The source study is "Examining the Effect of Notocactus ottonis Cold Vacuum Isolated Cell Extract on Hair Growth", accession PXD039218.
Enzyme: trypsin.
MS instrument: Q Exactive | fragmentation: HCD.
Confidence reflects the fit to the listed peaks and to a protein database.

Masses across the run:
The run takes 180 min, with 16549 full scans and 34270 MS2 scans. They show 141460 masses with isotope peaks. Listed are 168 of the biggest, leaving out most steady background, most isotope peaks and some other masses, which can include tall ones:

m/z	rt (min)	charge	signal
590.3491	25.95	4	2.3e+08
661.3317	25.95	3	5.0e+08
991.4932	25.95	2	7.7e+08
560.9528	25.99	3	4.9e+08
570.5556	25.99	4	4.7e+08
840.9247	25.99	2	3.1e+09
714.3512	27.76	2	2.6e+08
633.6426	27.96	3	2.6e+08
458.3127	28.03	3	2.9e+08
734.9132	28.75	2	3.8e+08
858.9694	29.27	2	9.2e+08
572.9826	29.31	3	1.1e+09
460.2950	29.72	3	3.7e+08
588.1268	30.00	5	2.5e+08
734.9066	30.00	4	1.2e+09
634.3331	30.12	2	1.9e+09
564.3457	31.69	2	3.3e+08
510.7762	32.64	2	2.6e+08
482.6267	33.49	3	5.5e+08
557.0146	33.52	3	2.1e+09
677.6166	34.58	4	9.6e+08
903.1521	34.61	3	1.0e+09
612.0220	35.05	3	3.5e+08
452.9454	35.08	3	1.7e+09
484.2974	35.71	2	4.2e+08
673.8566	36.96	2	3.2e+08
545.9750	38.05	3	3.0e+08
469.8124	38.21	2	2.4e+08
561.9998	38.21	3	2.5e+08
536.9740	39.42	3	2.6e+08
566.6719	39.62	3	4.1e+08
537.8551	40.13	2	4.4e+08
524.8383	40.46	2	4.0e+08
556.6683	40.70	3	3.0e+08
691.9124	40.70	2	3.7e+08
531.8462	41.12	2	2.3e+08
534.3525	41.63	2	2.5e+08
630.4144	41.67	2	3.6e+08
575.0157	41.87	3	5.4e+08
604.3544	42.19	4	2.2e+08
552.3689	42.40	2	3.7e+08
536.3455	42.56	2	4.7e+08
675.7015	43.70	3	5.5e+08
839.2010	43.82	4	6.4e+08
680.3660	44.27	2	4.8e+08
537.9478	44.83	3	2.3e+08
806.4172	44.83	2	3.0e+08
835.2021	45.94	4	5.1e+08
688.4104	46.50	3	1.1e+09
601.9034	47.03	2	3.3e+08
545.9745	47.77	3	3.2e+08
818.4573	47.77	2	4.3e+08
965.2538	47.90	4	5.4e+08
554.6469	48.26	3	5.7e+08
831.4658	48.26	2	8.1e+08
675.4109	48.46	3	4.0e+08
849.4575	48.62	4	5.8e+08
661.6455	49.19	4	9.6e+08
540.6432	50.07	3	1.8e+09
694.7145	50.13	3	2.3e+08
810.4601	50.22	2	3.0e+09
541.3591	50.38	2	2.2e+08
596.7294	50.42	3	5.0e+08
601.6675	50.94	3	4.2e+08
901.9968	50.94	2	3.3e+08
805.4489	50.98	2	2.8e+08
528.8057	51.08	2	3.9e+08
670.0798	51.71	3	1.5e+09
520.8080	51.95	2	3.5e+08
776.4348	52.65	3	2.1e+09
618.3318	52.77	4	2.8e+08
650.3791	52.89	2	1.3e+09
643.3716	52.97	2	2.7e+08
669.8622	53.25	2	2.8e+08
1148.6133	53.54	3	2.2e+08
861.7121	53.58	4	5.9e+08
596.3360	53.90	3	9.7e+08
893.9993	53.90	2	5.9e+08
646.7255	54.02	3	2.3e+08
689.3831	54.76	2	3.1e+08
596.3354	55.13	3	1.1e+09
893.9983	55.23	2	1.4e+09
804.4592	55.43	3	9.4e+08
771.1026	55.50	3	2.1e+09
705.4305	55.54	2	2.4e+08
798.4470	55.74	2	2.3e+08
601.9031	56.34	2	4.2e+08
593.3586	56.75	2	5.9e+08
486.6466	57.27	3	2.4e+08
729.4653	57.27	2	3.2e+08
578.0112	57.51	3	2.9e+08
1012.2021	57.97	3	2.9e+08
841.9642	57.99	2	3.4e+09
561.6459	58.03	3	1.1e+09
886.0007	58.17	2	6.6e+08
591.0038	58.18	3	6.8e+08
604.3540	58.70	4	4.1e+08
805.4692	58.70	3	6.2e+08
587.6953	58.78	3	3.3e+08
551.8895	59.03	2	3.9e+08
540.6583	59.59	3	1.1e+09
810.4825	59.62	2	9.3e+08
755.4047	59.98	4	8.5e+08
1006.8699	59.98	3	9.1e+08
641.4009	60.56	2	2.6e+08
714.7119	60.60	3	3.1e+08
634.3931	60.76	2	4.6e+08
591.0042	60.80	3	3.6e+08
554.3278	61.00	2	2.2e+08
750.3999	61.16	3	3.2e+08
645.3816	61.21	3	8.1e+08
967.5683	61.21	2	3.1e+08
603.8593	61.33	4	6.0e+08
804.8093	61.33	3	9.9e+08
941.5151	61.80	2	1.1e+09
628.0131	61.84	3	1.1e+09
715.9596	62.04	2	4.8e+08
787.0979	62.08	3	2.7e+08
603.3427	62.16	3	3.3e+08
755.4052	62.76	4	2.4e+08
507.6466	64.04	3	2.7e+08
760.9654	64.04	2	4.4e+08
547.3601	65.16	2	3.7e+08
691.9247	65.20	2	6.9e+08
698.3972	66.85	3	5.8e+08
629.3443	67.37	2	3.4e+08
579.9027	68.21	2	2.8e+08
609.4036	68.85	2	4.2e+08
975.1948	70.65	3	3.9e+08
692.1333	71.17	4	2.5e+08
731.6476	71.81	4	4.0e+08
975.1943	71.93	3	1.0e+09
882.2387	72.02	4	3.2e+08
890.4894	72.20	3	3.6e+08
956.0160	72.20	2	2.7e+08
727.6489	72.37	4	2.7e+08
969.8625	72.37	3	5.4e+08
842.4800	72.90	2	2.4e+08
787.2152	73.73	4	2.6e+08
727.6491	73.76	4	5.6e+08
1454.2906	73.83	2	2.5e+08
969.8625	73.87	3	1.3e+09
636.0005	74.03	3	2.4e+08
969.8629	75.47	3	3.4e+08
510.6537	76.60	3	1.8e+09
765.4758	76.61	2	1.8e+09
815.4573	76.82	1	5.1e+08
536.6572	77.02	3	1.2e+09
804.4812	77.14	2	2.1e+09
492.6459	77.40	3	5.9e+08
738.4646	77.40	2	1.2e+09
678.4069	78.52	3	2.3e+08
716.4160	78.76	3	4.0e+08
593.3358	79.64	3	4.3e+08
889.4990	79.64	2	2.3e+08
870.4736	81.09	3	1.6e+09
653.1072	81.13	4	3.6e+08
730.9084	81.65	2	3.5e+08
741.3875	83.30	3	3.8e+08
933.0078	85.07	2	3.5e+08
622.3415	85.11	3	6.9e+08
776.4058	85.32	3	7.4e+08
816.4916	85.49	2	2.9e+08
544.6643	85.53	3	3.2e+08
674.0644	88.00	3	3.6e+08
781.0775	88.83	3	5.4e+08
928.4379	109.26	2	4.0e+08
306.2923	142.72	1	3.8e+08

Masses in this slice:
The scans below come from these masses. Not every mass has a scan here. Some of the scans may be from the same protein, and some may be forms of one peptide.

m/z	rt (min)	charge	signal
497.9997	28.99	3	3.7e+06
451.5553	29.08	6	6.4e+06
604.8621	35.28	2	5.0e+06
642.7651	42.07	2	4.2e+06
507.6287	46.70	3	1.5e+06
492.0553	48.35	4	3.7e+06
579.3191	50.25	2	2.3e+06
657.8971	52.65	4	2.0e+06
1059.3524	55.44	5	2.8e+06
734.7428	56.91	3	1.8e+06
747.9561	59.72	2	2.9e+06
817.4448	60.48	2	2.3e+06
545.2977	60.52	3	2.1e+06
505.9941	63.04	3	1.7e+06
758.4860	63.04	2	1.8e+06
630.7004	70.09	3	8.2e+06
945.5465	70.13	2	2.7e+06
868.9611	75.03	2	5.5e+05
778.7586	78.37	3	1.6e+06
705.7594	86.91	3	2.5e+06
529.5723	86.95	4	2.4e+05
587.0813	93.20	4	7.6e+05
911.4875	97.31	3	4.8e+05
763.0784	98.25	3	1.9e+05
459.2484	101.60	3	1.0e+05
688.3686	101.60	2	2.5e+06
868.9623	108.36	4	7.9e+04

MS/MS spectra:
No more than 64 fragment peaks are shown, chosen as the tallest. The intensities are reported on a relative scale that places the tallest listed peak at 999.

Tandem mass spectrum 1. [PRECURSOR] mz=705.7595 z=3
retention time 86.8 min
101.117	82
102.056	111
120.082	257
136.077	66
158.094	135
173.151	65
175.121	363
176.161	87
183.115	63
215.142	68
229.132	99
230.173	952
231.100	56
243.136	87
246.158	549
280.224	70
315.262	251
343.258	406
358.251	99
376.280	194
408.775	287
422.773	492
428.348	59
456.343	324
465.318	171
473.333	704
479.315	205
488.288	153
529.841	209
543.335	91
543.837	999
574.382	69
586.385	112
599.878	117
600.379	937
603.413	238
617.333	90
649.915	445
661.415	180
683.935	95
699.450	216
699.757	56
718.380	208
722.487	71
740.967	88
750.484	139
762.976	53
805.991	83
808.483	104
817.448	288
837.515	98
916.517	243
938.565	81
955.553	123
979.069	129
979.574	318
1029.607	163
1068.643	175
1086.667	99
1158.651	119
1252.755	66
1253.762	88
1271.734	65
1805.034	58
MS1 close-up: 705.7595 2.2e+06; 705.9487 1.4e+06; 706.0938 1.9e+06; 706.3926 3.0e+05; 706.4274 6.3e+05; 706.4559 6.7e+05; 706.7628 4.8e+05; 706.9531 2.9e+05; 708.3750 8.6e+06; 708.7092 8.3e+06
Candidate sequences:
* [TMT6plex]-K[TMT6plex]QELELVVTELEAR (prob. 99%)
Protein: Myosin-14 (Myh14, Q6URW6, Mus musculus)
Ions assigned: {"102.056": "Imm-E", "158.094": "y1-NH3", "175.121": "y1", "215.142": "int EL-CO", "229.132": "y2-NH3", "230.173": "intact tag", "231.100": "int TE", "243.136": "int EL", "246.158": "y2", "358.251": "b2^2+", "422.773": "b3^2+", "479.315": "b4^2+", "488.288": "y4", "543.837": "b5^2+", "600.379": "b6^2+", "617.333": "y5", "649.915": "b7^2+", "699.450": "b8^2+", "699.757": "parent-H2O^3+", "718.380": "y6", "740.967": "b9-H2O^2+", "817.448": "y7", "916.517": "y8", "1029.607": "y9", "1086.667": "b5", "1158.651": "y10", "1271.734": "y11"}

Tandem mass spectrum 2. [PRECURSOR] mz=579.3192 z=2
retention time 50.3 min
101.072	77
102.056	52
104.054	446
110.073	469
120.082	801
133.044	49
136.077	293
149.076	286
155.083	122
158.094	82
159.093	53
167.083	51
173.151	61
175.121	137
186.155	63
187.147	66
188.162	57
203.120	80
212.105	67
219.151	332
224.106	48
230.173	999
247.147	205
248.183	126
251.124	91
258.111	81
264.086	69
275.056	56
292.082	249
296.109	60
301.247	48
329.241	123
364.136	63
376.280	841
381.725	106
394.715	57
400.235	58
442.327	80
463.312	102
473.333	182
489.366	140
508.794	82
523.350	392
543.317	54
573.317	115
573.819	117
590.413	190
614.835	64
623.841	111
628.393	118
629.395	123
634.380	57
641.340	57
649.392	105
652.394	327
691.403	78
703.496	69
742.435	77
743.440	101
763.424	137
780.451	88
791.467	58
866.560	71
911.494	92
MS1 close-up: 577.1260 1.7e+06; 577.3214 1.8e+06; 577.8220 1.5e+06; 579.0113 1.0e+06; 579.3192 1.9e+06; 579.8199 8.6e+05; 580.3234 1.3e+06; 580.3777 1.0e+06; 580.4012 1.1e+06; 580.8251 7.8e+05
Candidate sequences:
* VFMQEFK[TMT6plex] (prob. 99%)
Protein: Actin-related protein 2/3 complex subunit 2 (Arpc2, Q9CVB6, Mus musculus)
Ions assigned: {"101.072": "Imm-Q", "102.056": "Imm-E", "104.054": "Imm-M", "120.082": "Imm-F", "219.151": "a2", "230.173": "intact tag", "247.147": "b2", "376.280": "y1", "381.725": "y4-H2O^2+", "523.350": "y2", "634.380": "y3-H2O", "652.394": "y3", "763.424": "y4-NH3", "780.451": "y4", "911.494": "y5"}

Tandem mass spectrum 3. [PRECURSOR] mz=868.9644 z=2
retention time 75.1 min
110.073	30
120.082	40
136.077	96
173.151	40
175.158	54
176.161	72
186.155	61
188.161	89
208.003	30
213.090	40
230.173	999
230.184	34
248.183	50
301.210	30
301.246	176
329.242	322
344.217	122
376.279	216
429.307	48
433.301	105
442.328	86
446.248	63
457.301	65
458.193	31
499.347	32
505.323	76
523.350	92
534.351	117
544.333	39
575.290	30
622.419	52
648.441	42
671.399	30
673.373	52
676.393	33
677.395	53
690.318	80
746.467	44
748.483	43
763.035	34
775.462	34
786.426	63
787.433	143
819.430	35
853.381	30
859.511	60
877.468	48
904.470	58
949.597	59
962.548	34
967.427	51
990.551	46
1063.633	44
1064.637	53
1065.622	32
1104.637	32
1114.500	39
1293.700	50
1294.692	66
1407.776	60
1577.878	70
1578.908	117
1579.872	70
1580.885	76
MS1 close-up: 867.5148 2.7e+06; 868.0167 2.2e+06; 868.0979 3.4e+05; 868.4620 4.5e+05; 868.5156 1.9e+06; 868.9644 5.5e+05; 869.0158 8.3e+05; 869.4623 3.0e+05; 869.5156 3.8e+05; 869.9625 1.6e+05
Candidate sequences:
* [TMT6plex]-TDEDYNFVFK[TMT6plex] isolated at M+1 (prob. 99%)
Protein: Ras-related protein Rab-25 (Rab25, Q9WTL2, Mus musculus)
Ions assigned: {"120.082": "Imm-F", "136.077": "Imm-Y", "230.173": "intact tag", "376.279": "y1", "446.248": "b2", "523.350": "y2", "575.290": "b3", "622.419": "y3", "690.318": "b4", "853.381": "b5", "967.427": "b6", "1114.500": "b7"}

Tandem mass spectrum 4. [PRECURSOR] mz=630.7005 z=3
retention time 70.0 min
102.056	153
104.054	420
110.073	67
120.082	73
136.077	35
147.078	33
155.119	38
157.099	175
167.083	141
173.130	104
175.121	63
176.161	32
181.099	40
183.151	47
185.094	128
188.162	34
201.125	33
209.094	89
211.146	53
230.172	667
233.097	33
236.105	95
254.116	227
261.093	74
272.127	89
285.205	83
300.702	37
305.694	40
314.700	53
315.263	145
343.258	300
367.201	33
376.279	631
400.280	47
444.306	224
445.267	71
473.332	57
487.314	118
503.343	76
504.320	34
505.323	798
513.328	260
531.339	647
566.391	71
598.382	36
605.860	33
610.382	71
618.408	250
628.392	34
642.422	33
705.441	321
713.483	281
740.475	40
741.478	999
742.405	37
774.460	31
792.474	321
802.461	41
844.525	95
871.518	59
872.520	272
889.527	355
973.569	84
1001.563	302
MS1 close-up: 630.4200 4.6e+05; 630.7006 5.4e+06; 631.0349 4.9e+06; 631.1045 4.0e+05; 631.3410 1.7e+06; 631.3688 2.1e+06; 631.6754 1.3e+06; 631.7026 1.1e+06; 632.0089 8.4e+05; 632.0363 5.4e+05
Candidate sequences:
* [TMT6plex]-ITSPLMEPSSIEK[TMT6plex] (prob. 99%)
Protein: Proteasome subunit alpha type-5 (Psma5, Q9Z2U1, Mus musculus)
Ions assigned: {"102.056": "Imm-E", "104.054": "Imm-M", "157.099": "int SP-CO", "167.083": "int SP-H2O", "173.130": "int SI-CO", "183.151": "int PL-CO", "185.094": "int SP", "201.125": "int SI", "211.146": "int PL", "230.172": "intact tag", "233.097": "int ME-CO", "254.116": "int PSS-H2O", "261.093": "int ME", "272.127": "int PSS", "300.702": "y3-H2O^2+", "315.263": "a1", "343.258": "b1", "376.279": "y1", "444.306": "b2", "445.267": "y6^2+", "487.314": "y2-H2O", "503.343": "a3", "505.323": "y2", "513.328": "b3-H2O", "531.339": "b3", "610.382": "b4-H2O", "618.408": "y3", "628.392": "b4", "705.441": "y4", "713.483": "a5", "741.478": "b5", "774.460": "y5-H2O", "792.474": "y5", "844.525": "a6", "871.518": "y6-H2O", "872.520": "b6", "889.527": "y6", "973.569": "a7", "1001.563": "b7"}

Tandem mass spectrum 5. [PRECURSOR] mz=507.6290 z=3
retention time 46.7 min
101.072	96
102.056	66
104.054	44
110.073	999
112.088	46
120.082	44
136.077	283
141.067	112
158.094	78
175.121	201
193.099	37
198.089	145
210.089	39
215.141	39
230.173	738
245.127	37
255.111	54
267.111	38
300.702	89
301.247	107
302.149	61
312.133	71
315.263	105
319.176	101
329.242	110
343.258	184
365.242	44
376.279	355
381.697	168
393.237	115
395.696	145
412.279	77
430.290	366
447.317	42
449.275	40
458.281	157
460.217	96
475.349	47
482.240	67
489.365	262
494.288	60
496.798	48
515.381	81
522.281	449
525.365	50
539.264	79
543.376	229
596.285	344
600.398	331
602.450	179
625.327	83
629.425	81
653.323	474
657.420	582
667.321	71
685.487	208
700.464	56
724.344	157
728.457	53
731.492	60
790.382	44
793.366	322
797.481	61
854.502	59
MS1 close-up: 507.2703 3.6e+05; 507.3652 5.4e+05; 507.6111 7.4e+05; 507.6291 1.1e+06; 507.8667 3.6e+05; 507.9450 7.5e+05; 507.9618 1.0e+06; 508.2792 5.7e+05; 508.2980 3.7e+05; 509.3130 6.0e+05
Candidate sequences:
* [TMT6plex]-YEMHELLK[TMT6plex] (prob. 99%)
Protein: Protein Z-dependent protease inhibitor (Serpina10, Q8R121, Mus musculus)
Ions assigned: {"102.056": "Imm-E", "104.054": "Imm-M", "110.073": "Imm-H", "136.077": "Imm-Y", "230.173": "intact tag", "365.242": "a1", "376.279": "y1", "393.237": "b1", "395.696": "b4^2+", "460.217": "b5^2+", "489.365": "y2", "494.288": "a2", "522.281": "b2", "602.450": "y3", "625.327": "a3", "653.323": "b3", "731.492": "y4", "790.382": "b4"}

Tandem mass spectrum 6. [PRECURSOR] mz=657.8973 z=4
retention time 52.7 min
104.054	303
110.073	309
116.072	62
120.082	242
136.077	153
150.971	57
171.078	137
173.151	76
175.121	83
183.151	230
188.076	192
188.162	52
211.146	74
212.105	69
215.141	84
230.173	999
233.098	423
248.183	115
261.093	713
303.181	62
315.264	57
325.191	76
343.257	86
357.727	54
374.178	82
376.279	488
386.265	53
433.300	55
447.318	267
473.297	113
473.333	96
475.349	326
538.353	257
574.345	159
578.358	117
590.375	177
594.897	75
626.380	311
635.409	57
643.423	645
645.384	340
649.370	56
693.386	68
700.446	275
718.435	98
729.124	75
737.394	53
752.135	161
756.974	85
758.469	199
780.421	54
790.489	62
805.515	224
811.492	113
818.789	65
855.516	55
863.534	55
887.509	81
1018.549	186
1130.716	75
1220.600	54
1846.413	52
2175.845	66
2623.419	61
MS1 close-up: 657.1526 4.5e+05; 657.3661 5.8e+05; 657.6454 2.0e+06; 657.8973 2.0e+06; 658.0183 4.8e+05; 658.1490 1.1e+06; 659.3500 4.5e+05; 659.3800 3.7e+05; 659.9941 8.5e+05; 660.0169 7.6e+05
Candidate sequences:
* [TMT6plex]-LNLASRLPNYFVRPDLGPK[TMT6plex] (prob. 90%)
Protein: Lysine-specific demethylase 3A (Kdm3a, Q6PCM1, Mus musculus)
Ions assigned: {"120.082": "Imm-F", "136.077": "Imm-Y", "230.173": "intact tag", "315.264": "a1", "343.257": "b1", "376.279": "y1", "473.333": "y2", "758.469": "y5", "855.516": "y6"}

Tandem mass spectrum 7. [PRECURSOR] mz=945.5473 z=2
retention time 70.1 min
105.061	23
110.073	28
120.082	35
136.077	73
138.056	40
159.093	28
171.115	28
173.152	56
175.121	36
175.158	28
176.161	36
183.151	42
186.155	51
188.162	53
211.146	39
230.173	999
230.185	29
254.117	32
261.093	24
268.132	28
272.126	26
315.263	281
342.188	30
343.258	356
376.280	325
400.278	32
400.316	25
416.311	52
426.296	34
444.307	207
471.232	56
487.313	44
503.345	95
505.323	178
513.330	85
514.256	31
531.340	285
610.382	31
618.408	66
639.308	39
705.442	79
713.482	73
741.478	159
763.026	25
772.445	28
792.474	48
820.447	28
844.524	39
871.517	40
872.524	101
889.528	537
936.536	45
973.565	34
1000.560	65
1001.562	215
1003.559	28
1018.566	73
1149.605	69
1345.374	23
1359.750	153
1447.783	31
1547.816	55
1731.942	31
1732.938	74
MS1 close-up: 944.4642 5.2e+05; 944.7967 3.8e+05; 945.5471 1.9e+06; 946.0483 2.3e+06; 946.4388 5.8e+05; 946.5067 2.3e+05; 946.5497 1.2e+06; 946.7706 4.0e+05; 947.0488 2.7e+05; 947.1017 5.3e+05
Same neutral mass as scan 4, at another charge and at about the same time. Shared peaks include that scan's b6, b7, y1, y2, y3, y4, y5 and y6.
Candidate sequences:
* [TMT6plex]-ITSPLMEPSSIEK[TMT6plex] (prob. 99%)
Protein: Proteasome subunit alpha type-5 (Psma5, Q9Z2U1, Mus musculus)
Ions assigned: {"183.151": "int PL-CO", "211.146": "int PL", "230.173": "intact tag", "254.117": "int PSS-H2O", "261.093": "int ME", "272.126": "int PSS", "315.263": "a1", "342.188": "int PLM", "343.258": "b1", "376.280": "y1", "416.311": "a2", "426.296": "b2-H2O", "444.307": "b2", "471.232": "int PLME", "487.313": "y2-H2O", "503.345": "a3", "505.323": "y2", "513.330": "b3-H2O", "514.256": "int PSSIE", "531.340": "b3", "610.382": "b4-H2O", "618.408": "y3", "705.442": "y4", "713.482": "a5", "741.478": "b5", "792.474": "y5", "844.524": "a6", "871.517": "y6-H2O", "872.524": "b6", "889.528": "y6", "936.536": "parent-H2O^2+", "973.565": "a7", "1000.560": "y7-H2O", "1001.562": "b7", "1018.566": "y7", "1149.605": "y8", "1359.750": "y10"}

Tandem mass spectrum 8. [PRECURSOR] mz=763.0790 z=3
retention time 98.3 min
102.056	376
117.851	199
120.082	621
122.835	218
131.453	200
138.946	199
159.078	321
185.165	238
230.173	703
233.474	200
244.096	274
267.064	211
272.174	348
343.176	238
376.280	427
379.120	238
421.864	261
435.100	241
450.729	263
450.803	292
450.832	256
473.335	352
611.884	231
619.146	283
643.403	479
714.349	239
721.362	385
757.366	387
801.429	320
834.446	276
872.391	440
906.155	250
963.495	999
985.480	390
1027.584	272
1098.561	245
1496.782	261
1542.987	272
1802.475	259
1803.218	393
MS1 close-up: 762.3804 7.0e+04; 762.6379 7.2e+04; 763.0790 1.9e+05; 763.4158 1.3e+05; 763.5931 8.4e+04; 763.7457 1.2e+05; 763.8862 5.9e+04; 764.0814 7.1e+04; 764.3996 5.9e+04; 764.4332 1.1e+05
Candidate sequences:
* [TMT6plex]-SDTTSLEILILDANDNAPR (prob. 90%)
Protein: Cadherin EGF LAG seven-pass G-type receptor 1 (Celsr1, O35161, Mus musculus)
Ions assigned: {"102.056": "Imm-E", "230.173": "intact tag", "272.174": "y2", "721.362": "b5", "757.366": "y7", "834.446": "b6", "872.391": "y8", "963.495": "b7", "985.480": "y9", "1098.561": "y10"}

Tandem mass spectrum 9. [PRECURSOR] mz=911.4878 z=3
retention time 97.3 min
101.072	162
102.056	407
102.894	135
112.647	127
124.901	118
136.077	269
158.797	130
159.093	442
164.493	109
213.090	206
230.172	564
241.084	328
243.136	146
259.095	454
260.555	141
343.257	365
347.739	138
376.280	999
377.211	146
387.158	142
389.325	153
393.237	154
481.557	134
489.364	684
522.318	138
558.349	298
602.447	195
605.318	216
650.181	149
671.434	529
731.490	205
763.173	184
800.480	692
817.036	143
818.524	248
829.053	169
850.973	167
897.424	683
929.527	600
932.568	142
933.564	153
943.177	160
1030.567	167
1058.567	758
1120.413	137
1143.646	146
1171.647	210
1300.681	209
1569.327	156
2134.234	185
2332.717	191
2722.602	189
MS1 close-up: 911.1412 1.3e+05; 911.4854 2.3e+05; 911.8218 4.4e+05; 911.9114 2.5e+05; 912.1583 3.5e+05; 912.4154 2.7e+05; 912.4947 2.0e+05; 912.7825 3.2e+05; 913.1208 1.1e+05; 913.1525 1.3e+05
Candidate sequences:
* [TMT6plex]-LSQLEEELEEEQNNSELLK[TMT6plex] (prob. 99%)
Protein: Myosin-14 (Myh14, Q6URW6, Mus musculus)
Ions assigned: {"101.072": "Imm-Q", "102.056": "Imm-E", "230.172": "intact tag", "241.084": "int EE-H2O", "243.136": "int LE", "259.095": "int EE", "343.257": "b1", "376.280": "y1", "489.364": "y2", "558.349": "b3", "602.447": "y3", "671.434": "b4", "731.490": "y4", "800.480": "b5", "818.524": "y5", "929.527": "b6", "932.568": "y6", "933.564": "y6 iso1", "1030.567": "a7", "1058.567": "b7", "1171.647": "b8", "1300.681": "b9"}

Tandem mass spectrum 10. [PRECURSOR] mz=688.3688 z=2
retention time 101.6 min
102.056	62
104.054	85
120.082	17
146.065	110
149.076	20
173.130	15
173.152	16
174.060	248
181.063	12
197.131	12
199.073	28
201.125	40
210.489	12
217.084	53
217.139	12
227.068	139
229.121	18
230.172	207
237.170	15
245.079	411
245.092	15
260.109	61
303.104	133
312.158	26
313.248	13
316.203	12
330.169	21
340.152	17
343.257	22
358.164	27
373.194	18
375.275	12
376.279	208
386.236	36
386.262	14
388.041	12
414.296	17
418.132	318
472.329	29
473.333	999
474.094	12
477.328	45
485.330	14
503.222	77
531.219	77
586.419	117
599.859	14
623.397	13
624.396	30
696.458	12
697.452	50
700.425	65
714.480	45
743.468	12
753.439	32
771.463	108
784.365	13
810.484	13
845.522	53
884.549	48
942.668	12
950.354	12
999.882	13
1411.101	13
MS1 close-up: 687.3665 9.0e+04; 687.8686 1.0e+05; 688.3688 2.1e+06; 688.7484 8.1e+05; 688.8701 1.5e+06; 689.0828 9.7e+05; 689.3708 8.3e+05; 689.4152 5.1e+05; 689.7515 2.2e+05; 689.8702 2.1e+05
Candidate sequences:
* [Acetyl]-MEDIMQLPK[TMT6plex] (prob. 99%)
Protein: Replication protein A 14 kDa subunit (Rpa3, Q9CQ71, Mus musculus)
Ions assigned: {"102.056": "Imm-E", "104.054": "Imm-M", "146.065": "a1", "174.060": "b1", "201.125": "int DI-CO", "217.084": "int ED-CO", "227.068": "int ED-H2O", "229.121": "int DI", "230.172": "intact tag", "245.079": "int ED", "260.109": "int MQ", "303.104": "b2", "340.152": "int EDI-H2O", "358.164": "int EDI", "373.194": "int IMQ", "376.279": "y1", "418.132": "b3", "473.333": "y2", "503.222": "a4", "531.219": "b4", "586.419": "y3", "697.452": "y4-NH3", "714.480": "y4", "845.522": "y5"}

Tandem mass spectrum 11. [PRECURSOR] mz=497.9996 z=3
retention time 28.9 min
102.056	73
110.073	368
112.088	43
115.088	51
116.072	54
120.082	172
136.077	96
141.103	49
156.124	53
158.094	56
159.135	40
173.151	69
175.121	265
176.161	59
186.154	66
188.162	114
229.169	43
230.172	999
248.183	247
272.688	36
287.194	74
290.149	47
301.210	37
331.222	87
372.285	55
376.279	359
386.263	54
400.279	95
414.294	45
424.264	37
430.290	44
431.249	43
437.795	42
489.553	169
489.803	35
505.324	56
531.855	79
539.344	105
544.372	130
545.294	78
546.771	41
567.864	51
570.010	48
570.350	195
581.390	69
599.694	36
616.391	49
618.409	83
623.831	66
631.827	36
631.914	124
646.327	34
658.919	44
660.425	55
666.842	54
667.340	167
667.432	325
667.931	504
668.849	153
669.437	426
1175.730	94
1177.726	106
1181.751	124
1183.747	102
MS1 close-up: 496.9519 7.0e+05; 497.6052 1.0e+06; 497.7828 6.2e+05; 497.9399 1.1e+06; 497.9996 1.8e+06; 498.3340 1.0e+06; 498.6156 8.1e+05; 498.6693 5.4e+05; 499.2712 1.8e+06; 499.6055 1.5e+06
Candidate sequences:
* [TMT6plex]-TVSK[TMT6plex]LEK[TMT6plex] (prob. 90%)
Protein: Tropomyosin alpha-4 chain (Tpm4, Q6IRU2, Mus musculus)
Ions assigned: {"102.056": "Imm-E", "230.172": "intact tag", "331.222": "b1", "376.279": "y1", "430.290": "b2", "437.795": "b4^2+", "505.324": "y2", "531.855": "y5^2+", "581.390": "y6^2+", "618.409": "y3"}

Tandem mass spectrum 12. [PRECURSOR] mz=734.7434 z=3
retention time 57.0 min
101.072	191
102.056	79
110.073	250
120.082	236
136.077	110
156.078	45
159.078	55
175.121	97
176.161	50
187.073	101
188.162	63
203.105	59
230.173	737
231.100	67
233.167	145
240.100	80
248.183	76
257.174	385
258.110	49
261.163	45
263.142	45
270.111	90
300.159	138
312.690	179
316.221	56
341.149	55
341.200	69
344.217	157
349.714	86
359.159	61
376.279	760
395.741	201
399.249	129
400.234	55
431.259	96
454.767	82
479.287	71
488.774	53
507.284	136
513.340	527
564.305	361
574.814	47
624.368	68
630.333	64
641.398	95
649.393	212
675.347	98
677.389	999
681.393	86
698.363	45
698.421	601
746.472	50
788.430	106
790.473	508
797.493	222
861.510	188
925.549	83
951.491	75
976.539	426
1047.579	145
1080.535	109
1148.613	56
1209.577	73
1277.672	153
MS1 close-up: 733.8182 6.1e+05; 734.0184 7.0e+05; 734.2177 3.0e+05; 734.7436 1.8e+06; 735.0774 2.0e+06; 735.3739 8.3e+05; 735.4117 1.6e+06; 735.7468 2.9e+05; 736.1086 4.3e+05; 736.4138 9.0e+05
Candidate sequences:
* [TMT6plex]-NYGILADATEQVGQHK[TMT6plex] (prob. 99%)
Protein: Apoptosis inhibitor 5 (Api5, O35841, Mus musculus)
Ions assigned: {"101.072": "Imm-Q", "102.056": "Imm-E", "110.073": "Imm-H", "136.077": "Imm-Y", "159.078": "int AD-CO", "187.073": "int AD", "203.105": "int TE-CO", "230.173": "intact tag", "231.100": "int TE", "240.100": "int EQ-H2O", "257.174": "y2^2+", "258.110": "int EQ", "300.159": "int LAD", "312.690": "y3-NH3^2+", "316.221": "a1", "341.149": "int TEQ-H2O", "341.200": "y4-NH3^2+", "344.217": "b1", "349.714": "y4^2+", "359.159": "int TEQ", "376.279": "y1", "399.249": "y5^2+", "454.767": "y6-NH3^2+", "479.287": "a2", "507.284": "b2", "513.340": "y2", "564.305": "b3", "624.368": "y3-NH3", "641.398": "y3", "649.393": "a4", "677.389": "b4", "681.393": "y4-NH3", "698.363": "y11-NH3^2+", "698.421": "y4", "790.473": "b5", "797.493": "y5", "861.510": "b6", "925.549": "y6", "976.539": "b7", "1047.579": "b8", "1277.672": "b10"}

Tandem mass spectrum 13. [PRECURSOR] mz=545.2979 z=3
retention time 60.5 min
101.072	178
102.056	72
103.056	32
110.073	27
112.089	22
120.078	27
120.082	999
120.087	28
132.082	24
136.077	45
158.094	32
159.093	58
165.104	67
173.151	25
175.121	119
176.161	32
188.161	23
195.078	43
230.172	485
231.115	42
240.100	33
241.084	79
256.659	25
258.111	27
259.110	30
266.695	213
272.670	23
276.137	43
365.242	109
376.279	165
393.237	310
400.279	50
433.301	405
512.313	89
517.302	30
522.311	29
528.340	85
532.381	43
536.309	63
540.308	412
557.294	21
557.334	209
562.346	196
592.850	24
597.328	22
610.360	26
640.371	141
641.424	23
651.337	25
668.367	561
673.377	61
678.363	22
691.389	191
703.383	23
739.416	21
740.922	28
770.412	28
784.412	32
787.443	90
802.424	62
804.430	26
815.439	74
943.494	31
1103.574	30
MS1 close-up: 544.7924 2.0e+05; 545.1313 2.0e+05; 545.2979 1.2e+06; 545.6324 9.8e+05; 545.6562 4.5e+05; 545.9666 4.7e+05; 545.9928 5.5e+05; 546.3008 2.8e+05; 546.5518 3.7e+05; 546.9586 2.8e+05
Candidate sequences:
* [TMT6plex]-YFQFQEEGK[TMT6plex] (prob. 99%)
Protein: Actin-related protein 2/3 complex subunit 2 (Arpc2, Q9CVB6, Mus musculus)
Ions assigned: {"101.072": "Imm-Q", "102.056": "Imm-E", "120.082": "Imm-F", "136.077": "Imm-Y", "230.172": "intact tag", "240.100": "int QE-H2O", "258.111": "int QE", "272.670": "y3-H2O^2+", "276.137": "int FQ", "365.242": "a1", "376.279": "y1", "393.237": "b1", "433.301": "y2", "512.313": "a2", "540.308": "b2", "562.346": "y3", "640.371": "a3", "651.337": "b3-NH3", "668.367": "b3", "673.377": "y4-H2O", "691.389": "y4", "787.443": "a4", "802.424": "y5-NH3", "815.439": "b4", "943.494": "b5"}

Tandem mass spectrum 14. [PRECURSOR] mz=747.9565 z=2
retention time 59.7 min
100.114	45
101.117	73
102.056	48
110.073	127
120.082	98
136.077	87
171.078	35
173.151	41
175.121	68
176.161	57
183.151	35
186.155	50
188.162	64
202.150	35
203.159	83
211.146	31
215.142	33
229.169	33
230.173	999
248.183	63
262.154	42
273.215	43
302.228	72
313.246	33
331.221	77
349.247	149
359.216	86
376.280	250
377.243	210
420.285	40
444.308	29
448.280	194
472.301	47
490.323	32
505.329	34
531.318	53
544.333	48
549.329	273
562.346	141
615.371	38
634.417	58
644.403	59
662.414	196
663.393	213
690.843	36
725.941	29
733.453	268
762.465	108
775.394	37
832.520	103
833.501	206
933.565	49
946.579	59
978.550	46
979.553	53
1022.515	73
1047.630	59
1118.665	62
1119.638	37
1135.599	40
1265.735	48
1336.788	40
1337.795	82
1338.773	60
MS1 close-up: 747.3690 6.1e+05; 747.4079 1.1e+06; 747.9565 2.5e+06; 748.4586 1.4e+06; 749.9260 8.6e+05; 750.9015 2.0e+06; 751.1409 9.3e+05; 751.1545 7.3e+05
Candidate sequences:
* [TMT6plex]-AFTLNETLK[TMT6plex] (prob. 80%)
* [TMT6plex]-FATLNETLK[TMT6plex] (prob. 15%)
The order of two neighbouring residues is in doubt.
Protein: Zinc finger and BTB domain-containing protein 38 (Zbtb38, Q3LR78, Mus musculus), if the peptide is right
Ions assigned, assuming the first: {"102.056": "Imm-E", "120.082": "Imm-F", "230.173": "intact tag", "273.215": "a1", "376.280": "y1", "420.285": "a2", "448.280": "b2", "531.318": "b3-H2O", "549.329": "b3", "634.417": "a4", "644.403": "b4-H2O", "662.414": "b4", "833.501": "y5", "946.579": "y6", "1047.630": "y7", "1119.638": "b8"}

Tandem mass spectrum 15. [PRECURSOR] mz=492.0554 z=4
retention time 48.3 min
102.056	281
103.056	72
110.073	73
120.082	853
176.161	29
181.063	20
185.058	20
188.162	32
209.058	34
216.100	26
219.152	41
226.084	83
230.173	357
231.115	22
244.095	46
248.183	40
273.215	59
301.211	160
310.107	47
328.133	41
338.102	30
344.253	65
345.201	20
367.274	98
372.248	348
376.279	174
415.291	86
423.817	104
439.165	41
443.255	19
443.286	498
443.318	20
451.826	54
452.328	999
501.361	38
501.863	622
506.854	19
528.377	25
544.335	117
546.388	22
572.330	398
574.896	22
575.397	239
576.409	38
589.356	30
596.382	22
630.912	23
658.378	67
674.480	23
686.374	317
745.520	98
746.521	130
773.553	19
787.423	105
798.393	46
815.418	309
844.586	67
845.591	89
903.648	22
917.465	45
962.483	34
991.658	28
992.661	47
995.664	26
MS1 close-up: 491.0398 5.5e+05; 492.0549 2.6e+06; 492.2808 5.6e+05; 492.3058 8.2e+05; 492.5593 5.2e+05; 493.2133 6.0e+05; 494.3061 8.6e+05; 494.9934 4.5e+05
Candidate sequences:
* [TMT6plex]-AAAENEFVGLK[TMT6plex]K[TMT6plex] isolated at M+1 (prob. 90%)
Protein: Keratin, type II cytoskeletal 75 (Krt75, Q8BGZ7, Mus musculus) (or a close relative)
Ions assigned: {"102.056": "Imm-E", "120.082": "Imm-F", "216.100": "int EN-CO", "226.084": "int EN-H2O", "230.173": "intact tag", "244.095": "int EN", "273.215": "a1", "301.211": "b1", "344.253": "a2", "367.274": "y2^2+", "372.248": "b2", "376.279": "y1", "415.291": "a3", "423.817": "y3^2+", "443.286": "b3", "452.328": "y4^2+", "501.863": "y5^2+", "528.377": "int GLK[TMT6plex]", "544.335": "a4", "572.330": "b4", "575.397": "y6^2+", "630.912": "y7-H2O^2+", "658.378": "a5", "686.374": "b5", "787.423": "a6", "798.393": "b6-NH3", "815.418": "b6", "903.648": "y4", "962.483": "b7"}

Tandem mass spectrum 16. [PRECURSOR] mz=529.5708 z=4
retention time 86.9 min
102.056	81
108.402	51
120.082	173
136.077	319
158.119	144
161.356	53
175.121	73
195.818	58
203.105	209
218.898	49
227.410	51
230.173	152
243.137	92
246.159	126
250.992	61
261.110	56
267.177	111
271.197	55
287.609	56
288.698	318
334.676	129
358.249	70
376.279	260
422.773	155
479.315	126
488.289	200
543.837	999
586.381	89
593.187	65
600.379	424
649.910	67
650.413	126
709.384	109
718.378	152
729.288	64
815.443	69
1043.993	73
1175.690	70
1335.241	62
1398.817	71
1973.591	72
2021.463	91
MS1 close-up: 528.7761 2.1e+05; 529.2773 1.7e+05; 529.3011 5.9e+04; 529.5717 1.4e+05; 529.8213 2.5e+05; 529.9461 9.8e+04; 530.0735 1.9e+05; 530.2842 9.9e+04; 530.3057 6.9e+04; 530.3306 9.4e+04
Same neutral mass as scan 1, at another charge and at about the same time. Recurring here: scan 1's b4^2+, b5^2+, b6^2+, b7^2+, y1, y2, y4 and y6.
Candidate sequences:
* [TMT6plex]-K[TMT6plex]QELELVVTELEAR (prob. 99%)
Protein: Myosin-14 (Myh14, Q6URW6, Mus musculus)
Ions assigned: {"102.056": "Imm-E", "175.121": "y1", "230.173": "intact tag", "243.137": "int EL", "246.159": "y2", "358.249": "b2^2+", "422.773": "b3^2+", "479.315": "b4^2+", "488.289": "y4", "543.837": "b5^2+", "600.379": "b6^2+", "649.910": "b7^2+", "718.378": "y6"}

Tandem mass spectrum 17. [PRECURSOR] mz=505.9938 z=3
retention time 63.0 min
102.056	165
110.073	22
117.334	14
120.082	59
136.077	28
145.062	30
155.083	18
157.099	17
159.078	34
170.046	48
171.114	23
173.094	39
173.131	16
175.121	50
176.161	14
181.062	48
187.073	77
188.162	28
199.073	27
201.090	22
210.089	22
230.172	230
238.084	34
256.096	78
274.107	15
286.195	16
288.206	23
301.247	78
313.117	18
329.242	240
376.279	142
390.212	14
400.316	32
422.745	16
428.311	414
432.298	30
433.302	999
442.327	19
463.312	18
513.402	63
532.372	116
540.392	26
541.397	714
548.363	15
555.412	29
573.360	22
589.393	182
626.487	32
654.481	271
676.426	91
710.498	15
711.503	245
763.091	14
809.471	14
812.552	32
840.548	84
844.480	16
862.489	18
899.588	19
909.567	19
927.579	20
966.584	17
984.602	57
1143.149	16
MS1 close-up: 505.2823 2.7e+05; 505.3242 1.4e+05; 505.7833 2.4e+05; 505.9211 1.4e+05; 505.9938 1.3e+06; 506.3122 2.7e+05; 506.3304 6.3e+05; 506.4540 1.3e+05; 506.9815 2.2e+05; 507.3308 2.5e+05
Candidate sequences:
* [TMT6plex]-VVLIGESGVGK[TMT6plex] (prob. 99%)
Protein: Ras-related protein Rab-25 (Rab25, Q9WTL2, Mus musculus)
Ions assigned: {"102.056": "Imm-E", "145.062": "int SG", "157.099": "int GV", "159.078": "int GE-CO", "171.114": "int IG", "187.073": "int GE", "230.172": "intact tag", "256.096": "int GES-H2O", "274.107": "int GES", "301.247": "a1", "329.242": "b1", "376.279": "y1", "400.316": "a2", "422.745": "y7-H2O^2+", "428.311": "b2", "433.302": "y2", "513.402": "a3", "532.372": "y3", "541.397": "b3", "589.393": "y4", "626.487": "a4", "654.481": "b4", "676.426": "y5", "711.503": "b5", "812.552": "a6", "840.548": "b6", "844.480": "y7-H2O", "862.489": "y7", "899.588": "a7", "909.567": "b7-H2O", "927.579": "b7", "966.584": "b8-H2O", "984.602": "b8"}

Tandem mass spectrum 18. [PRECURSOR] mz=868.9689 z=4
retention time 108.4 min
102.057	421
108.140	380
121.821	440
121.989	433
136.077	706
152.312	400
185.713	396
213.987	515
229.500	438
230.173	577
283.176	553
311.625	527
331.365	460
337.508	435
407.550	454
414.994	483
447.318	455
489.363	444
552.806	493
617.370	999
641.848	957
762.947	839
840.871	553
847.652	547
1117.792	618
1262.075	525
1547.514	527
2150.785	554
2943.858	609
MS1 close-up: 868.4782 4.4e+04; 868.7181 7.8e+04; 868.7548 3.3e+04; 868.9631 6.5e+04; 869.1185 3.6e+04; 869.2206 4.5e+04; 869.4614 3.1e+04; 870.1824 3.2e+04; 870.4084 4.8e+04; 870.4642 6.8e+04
Candidate sequences: none found

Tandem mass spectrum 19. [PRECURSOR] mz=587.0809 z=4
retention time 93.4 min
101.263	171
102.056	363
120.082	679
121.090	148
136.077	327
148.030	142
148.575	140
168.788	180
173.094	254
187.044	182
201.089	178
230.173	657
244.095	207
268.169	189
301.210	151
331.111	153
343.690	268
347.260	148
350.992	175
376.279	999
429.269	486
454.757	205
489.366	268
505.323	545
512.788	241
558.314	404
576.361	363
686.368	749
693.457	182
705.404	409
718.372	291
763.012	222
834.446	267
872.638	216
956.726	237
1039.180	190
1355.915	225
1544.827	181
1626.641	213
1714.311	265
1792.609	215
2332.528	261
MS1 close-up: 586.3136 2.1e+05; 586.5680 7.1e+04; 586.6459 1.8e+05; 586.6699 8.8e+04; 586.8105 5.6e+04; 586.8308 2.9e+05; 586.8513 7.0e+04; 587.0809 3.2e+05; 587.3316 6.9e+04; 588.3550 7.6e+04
Candidate sequences:
* [TMT6plex]-AQEQLATALQNLEEAEK[TMT6plex] isolated at M+1 (prob. 98%)
Protein: Tropomyosin alpha-4 chain (Tpm4, Q6IRU2, Mus musculus)
Ions assigned: {"102.056": "Imm-E", "230.173": "intact tag", "301.210": "b1", "376.279": "y1", "429.269": "b2", "505.323": "y2", "558.314": "b3", "576.361": "y3", "686.368": "b4", "705.404": "y4", "834.446": "y5"}

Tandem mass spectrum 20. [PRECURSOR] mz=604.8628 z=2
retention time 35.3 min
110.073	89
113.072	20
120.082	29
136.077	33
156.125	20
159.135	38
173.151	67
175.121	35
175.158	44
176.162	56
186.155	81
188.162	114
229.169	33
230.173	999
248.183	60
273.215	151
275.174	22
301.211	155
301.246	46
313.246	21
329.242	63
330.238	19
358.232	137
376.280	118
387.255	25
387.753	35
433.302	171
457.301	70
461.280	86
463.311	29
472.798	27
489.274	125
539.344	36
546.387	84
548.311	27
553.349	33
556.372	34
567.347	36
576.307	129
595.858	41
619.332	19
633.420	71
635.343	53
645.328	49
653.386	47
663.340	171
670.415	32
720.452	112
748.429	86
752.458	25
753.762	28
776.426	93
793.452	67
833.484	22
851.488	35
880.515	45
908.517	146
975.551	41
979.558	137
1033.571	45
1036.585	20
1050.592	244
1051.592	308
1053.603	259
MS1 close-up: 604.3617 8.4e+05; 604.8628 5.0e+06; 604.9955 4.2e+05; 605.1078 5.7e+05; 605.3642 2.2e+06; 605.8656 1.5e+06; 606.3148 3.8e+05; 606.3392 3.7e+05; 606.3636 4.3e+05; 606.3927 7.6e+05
Candidate sequences:
* [TMT6plex]-AGMSSLK[TMT6plex]G (prob. 99%)
Protein: T-complex protein 1 subunit zeta (Cct6a, P80317, Mus musculus)
Ions assigned: {"230.173": "intact tag", "273.215": "a1", "301.211": "b1", "330.238": "a2", "358.232": "b2", "433.302": "y2", "461.280": "a3", "489.274": "b3", "546.387": "y3", "548.311": "a4", "567.347": "b7^2+", "576.307": "b4", "595.858": "parent-H2O^2+", "633.420": "y4", "635.343": "a5", "645.328": "b5-H2O", "663.340": "b5", "720.452": "y5", "748.429": "a6", "776.426": "b6", "833.484": "y6-H2O", "851.488": "y6", "908.517": "y7"}

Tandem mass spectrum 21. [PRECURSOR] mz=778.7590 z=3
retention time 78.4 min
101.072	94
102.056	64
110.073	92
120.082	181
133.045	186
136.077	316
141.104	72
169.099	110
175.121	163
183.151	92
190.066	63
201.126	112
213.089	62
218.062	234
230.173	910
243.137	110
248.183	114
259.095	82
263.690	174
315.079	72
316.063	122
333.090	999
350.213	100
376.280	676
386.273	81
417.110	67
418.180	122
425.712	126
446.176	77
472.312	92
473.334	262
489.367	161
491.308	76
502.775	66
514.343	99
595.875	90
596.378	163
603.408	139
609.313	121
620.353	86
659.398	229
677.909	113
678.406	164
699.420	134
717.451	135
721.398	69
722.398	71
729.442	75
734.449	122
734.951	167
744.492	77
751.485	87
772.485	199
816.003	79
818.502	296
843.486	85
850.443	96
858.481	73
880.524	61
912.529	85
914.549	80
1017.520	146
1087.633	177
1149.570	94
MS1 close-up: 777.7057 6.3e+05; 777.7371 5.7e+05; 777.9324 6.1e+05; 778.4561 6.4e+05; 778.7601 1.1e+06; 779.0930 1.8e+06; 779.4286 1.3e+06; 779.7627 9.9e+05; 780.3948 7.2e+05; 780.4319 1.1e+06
Candidate sequences:
* C[Carbamidomethyl]GDLEEELK[TMT6plex]NVTNNLK[TMT6plex] (prob. 99%)
Protein: Tropomyosin alpha-4 chain (Tpm4, Q6IRU2, Mus musculus)
Ions assigned: {"102.056": "Imm-E", "133.045": "a1", "190.066": "a2", "218.062": "b2", "230.173": "intact tag", "315.079": "b3-H2O", "333.090": "b3", "376.280": "y1", "418.180": "a4", "446.176": "b4", "489.367": "y2", "603.408": "y3", "717.451": "y4", "729.442": "int EELK[TMT6plex]", "751.485": "y9^2+", "816.003": "y10^2+", "818.502": "y5", "880.524": "y11^2+"}

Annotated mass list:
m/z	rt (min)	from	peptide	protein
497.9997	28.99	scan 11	[TMT6plex]-TVSK[TMT6plex]LEK[TMT6plex]	Tpm4
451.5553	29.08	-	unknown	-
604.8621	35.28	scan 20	[TMT6plex]-AGMSSLK[TMT6plex]G	Cct6a
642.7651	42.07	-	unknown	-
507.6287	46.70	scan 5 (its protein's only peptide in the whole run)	[TMT6plex]-YEMHELLK[TMT6plex]	Serpina10 (rests on one peptide)
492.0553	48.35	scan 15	[TMT6plex]-AAAENEFVGLK[TMT6plex]K[TMT6plex] isolated at M+1	Krt75 (or a close relative)
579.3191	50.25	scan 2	VFMQEFK[TMT6plex]	Arpc2
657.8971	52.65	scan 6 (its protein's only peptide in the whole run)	[TMT6plex]-LNLASRLPNYFVRPDLGPK[TMT6plex]	Kdm3a (rests on one peptide)
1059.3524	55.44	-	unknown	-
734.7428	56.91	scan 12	[TMT6plex]-NYGILADATEQVGQHK[TMT6plex]	Api5
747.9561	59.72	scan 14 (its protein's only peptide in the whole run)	[TMT6plex]-AFTLNETLK[TMT6plex] (uncertain)	Zbtb38, if the peptide is right (rests on one peptide)
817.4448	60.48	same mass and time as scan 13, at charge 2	[TMT6plex]-YFQFQEEGK[TMT6plex]	Arpc2
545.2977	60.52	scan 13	[TMT6plex]-YFQFQEEGK[TMT6plex]	Arpc2
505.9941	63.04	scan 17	[TMT6plex]-VVLIGESGVGK[TMT6plex]	Rab25
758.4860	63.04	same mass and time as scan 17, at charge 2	[TMT6plex]-VVLIGESGVGK[TMT6plex]	Rab25
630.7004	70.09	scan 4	[TMT6plex]-ITSPLMEPSSIEK[TMT6plex]	Psma5
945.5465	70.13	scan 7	[TMT6plex]-ITSPLMEPSSIEK[TMT6plex]	Psma5
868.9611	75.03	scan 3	[TMT6plex]-TDEDYNFVFK[TMT6plex] isolated at M+1	Rab25
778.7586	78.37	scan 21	C[Carbamidomethyl]GDLEEELK[TMT6plex]NVTNNLK[TMT6plex]	Tpm4
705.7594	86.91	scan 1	[TMT6plex]-K[TMT6plex]QELELVVTELEAR	Myh14
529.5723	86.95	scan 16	[TMT6plex]-K[TMT6plex]QELELVVTELEAR	Myh14
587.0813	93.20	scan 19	[TMT6plex]-AQEQLATALQNLEEAEK[TMT6plex] isolated at M+1	Tpm4
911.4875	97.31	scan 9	[TMT6plex]-LSQLEEELEEEQNNSELLK[TMT6plex]	Myh14
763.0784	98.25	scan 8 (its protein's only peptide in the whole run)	[TMT6plex]-SDTTSLEILILDANDNAPR	Celsr1 (rests on one peptide)
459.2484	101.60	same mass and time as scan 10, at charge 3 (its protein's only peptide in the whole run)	[Acetyl]-MEDIMQLPK[TMT6plex]	Rpa3 (rests on one peptide)
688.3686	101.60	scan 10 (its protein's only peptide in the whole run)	[Acetyl]-MEDIMQLPK[TMT6plex]	Rpa3 (rests on one peptide)
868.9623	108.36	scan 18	unknown	-

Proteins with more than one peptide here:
- Scans 1, 9 and 16: 2 peptides of Myosin-14 (Myh14, Q6URW6, Mus musculus). These scans cover residues 938-951 and 1759-1777 of its 2000 residues.
- Scans 2 and 13: 2 peptides of Actin-related protein 2/3 complex subunit 2 (Arpc2, Q9CVB6, Mus musculus). These scans cover residues 128-136 and 180-186 of its 300 residues.
- Scans 3 and 17: 2 peptides of Ras-related protein Rab-25 (Rab25, Q9WTL2, Mus musculus). These scans cover residues 5-25 of its 213 residues.
- Scans 11, 19 and 21: 3 peptides of Tropomyosin alpha-4 chain (Tpm4, Q6IRU2, Mus musculus). These scans cover residues 66-82, 154-169 and 209-215 of its 248 residues.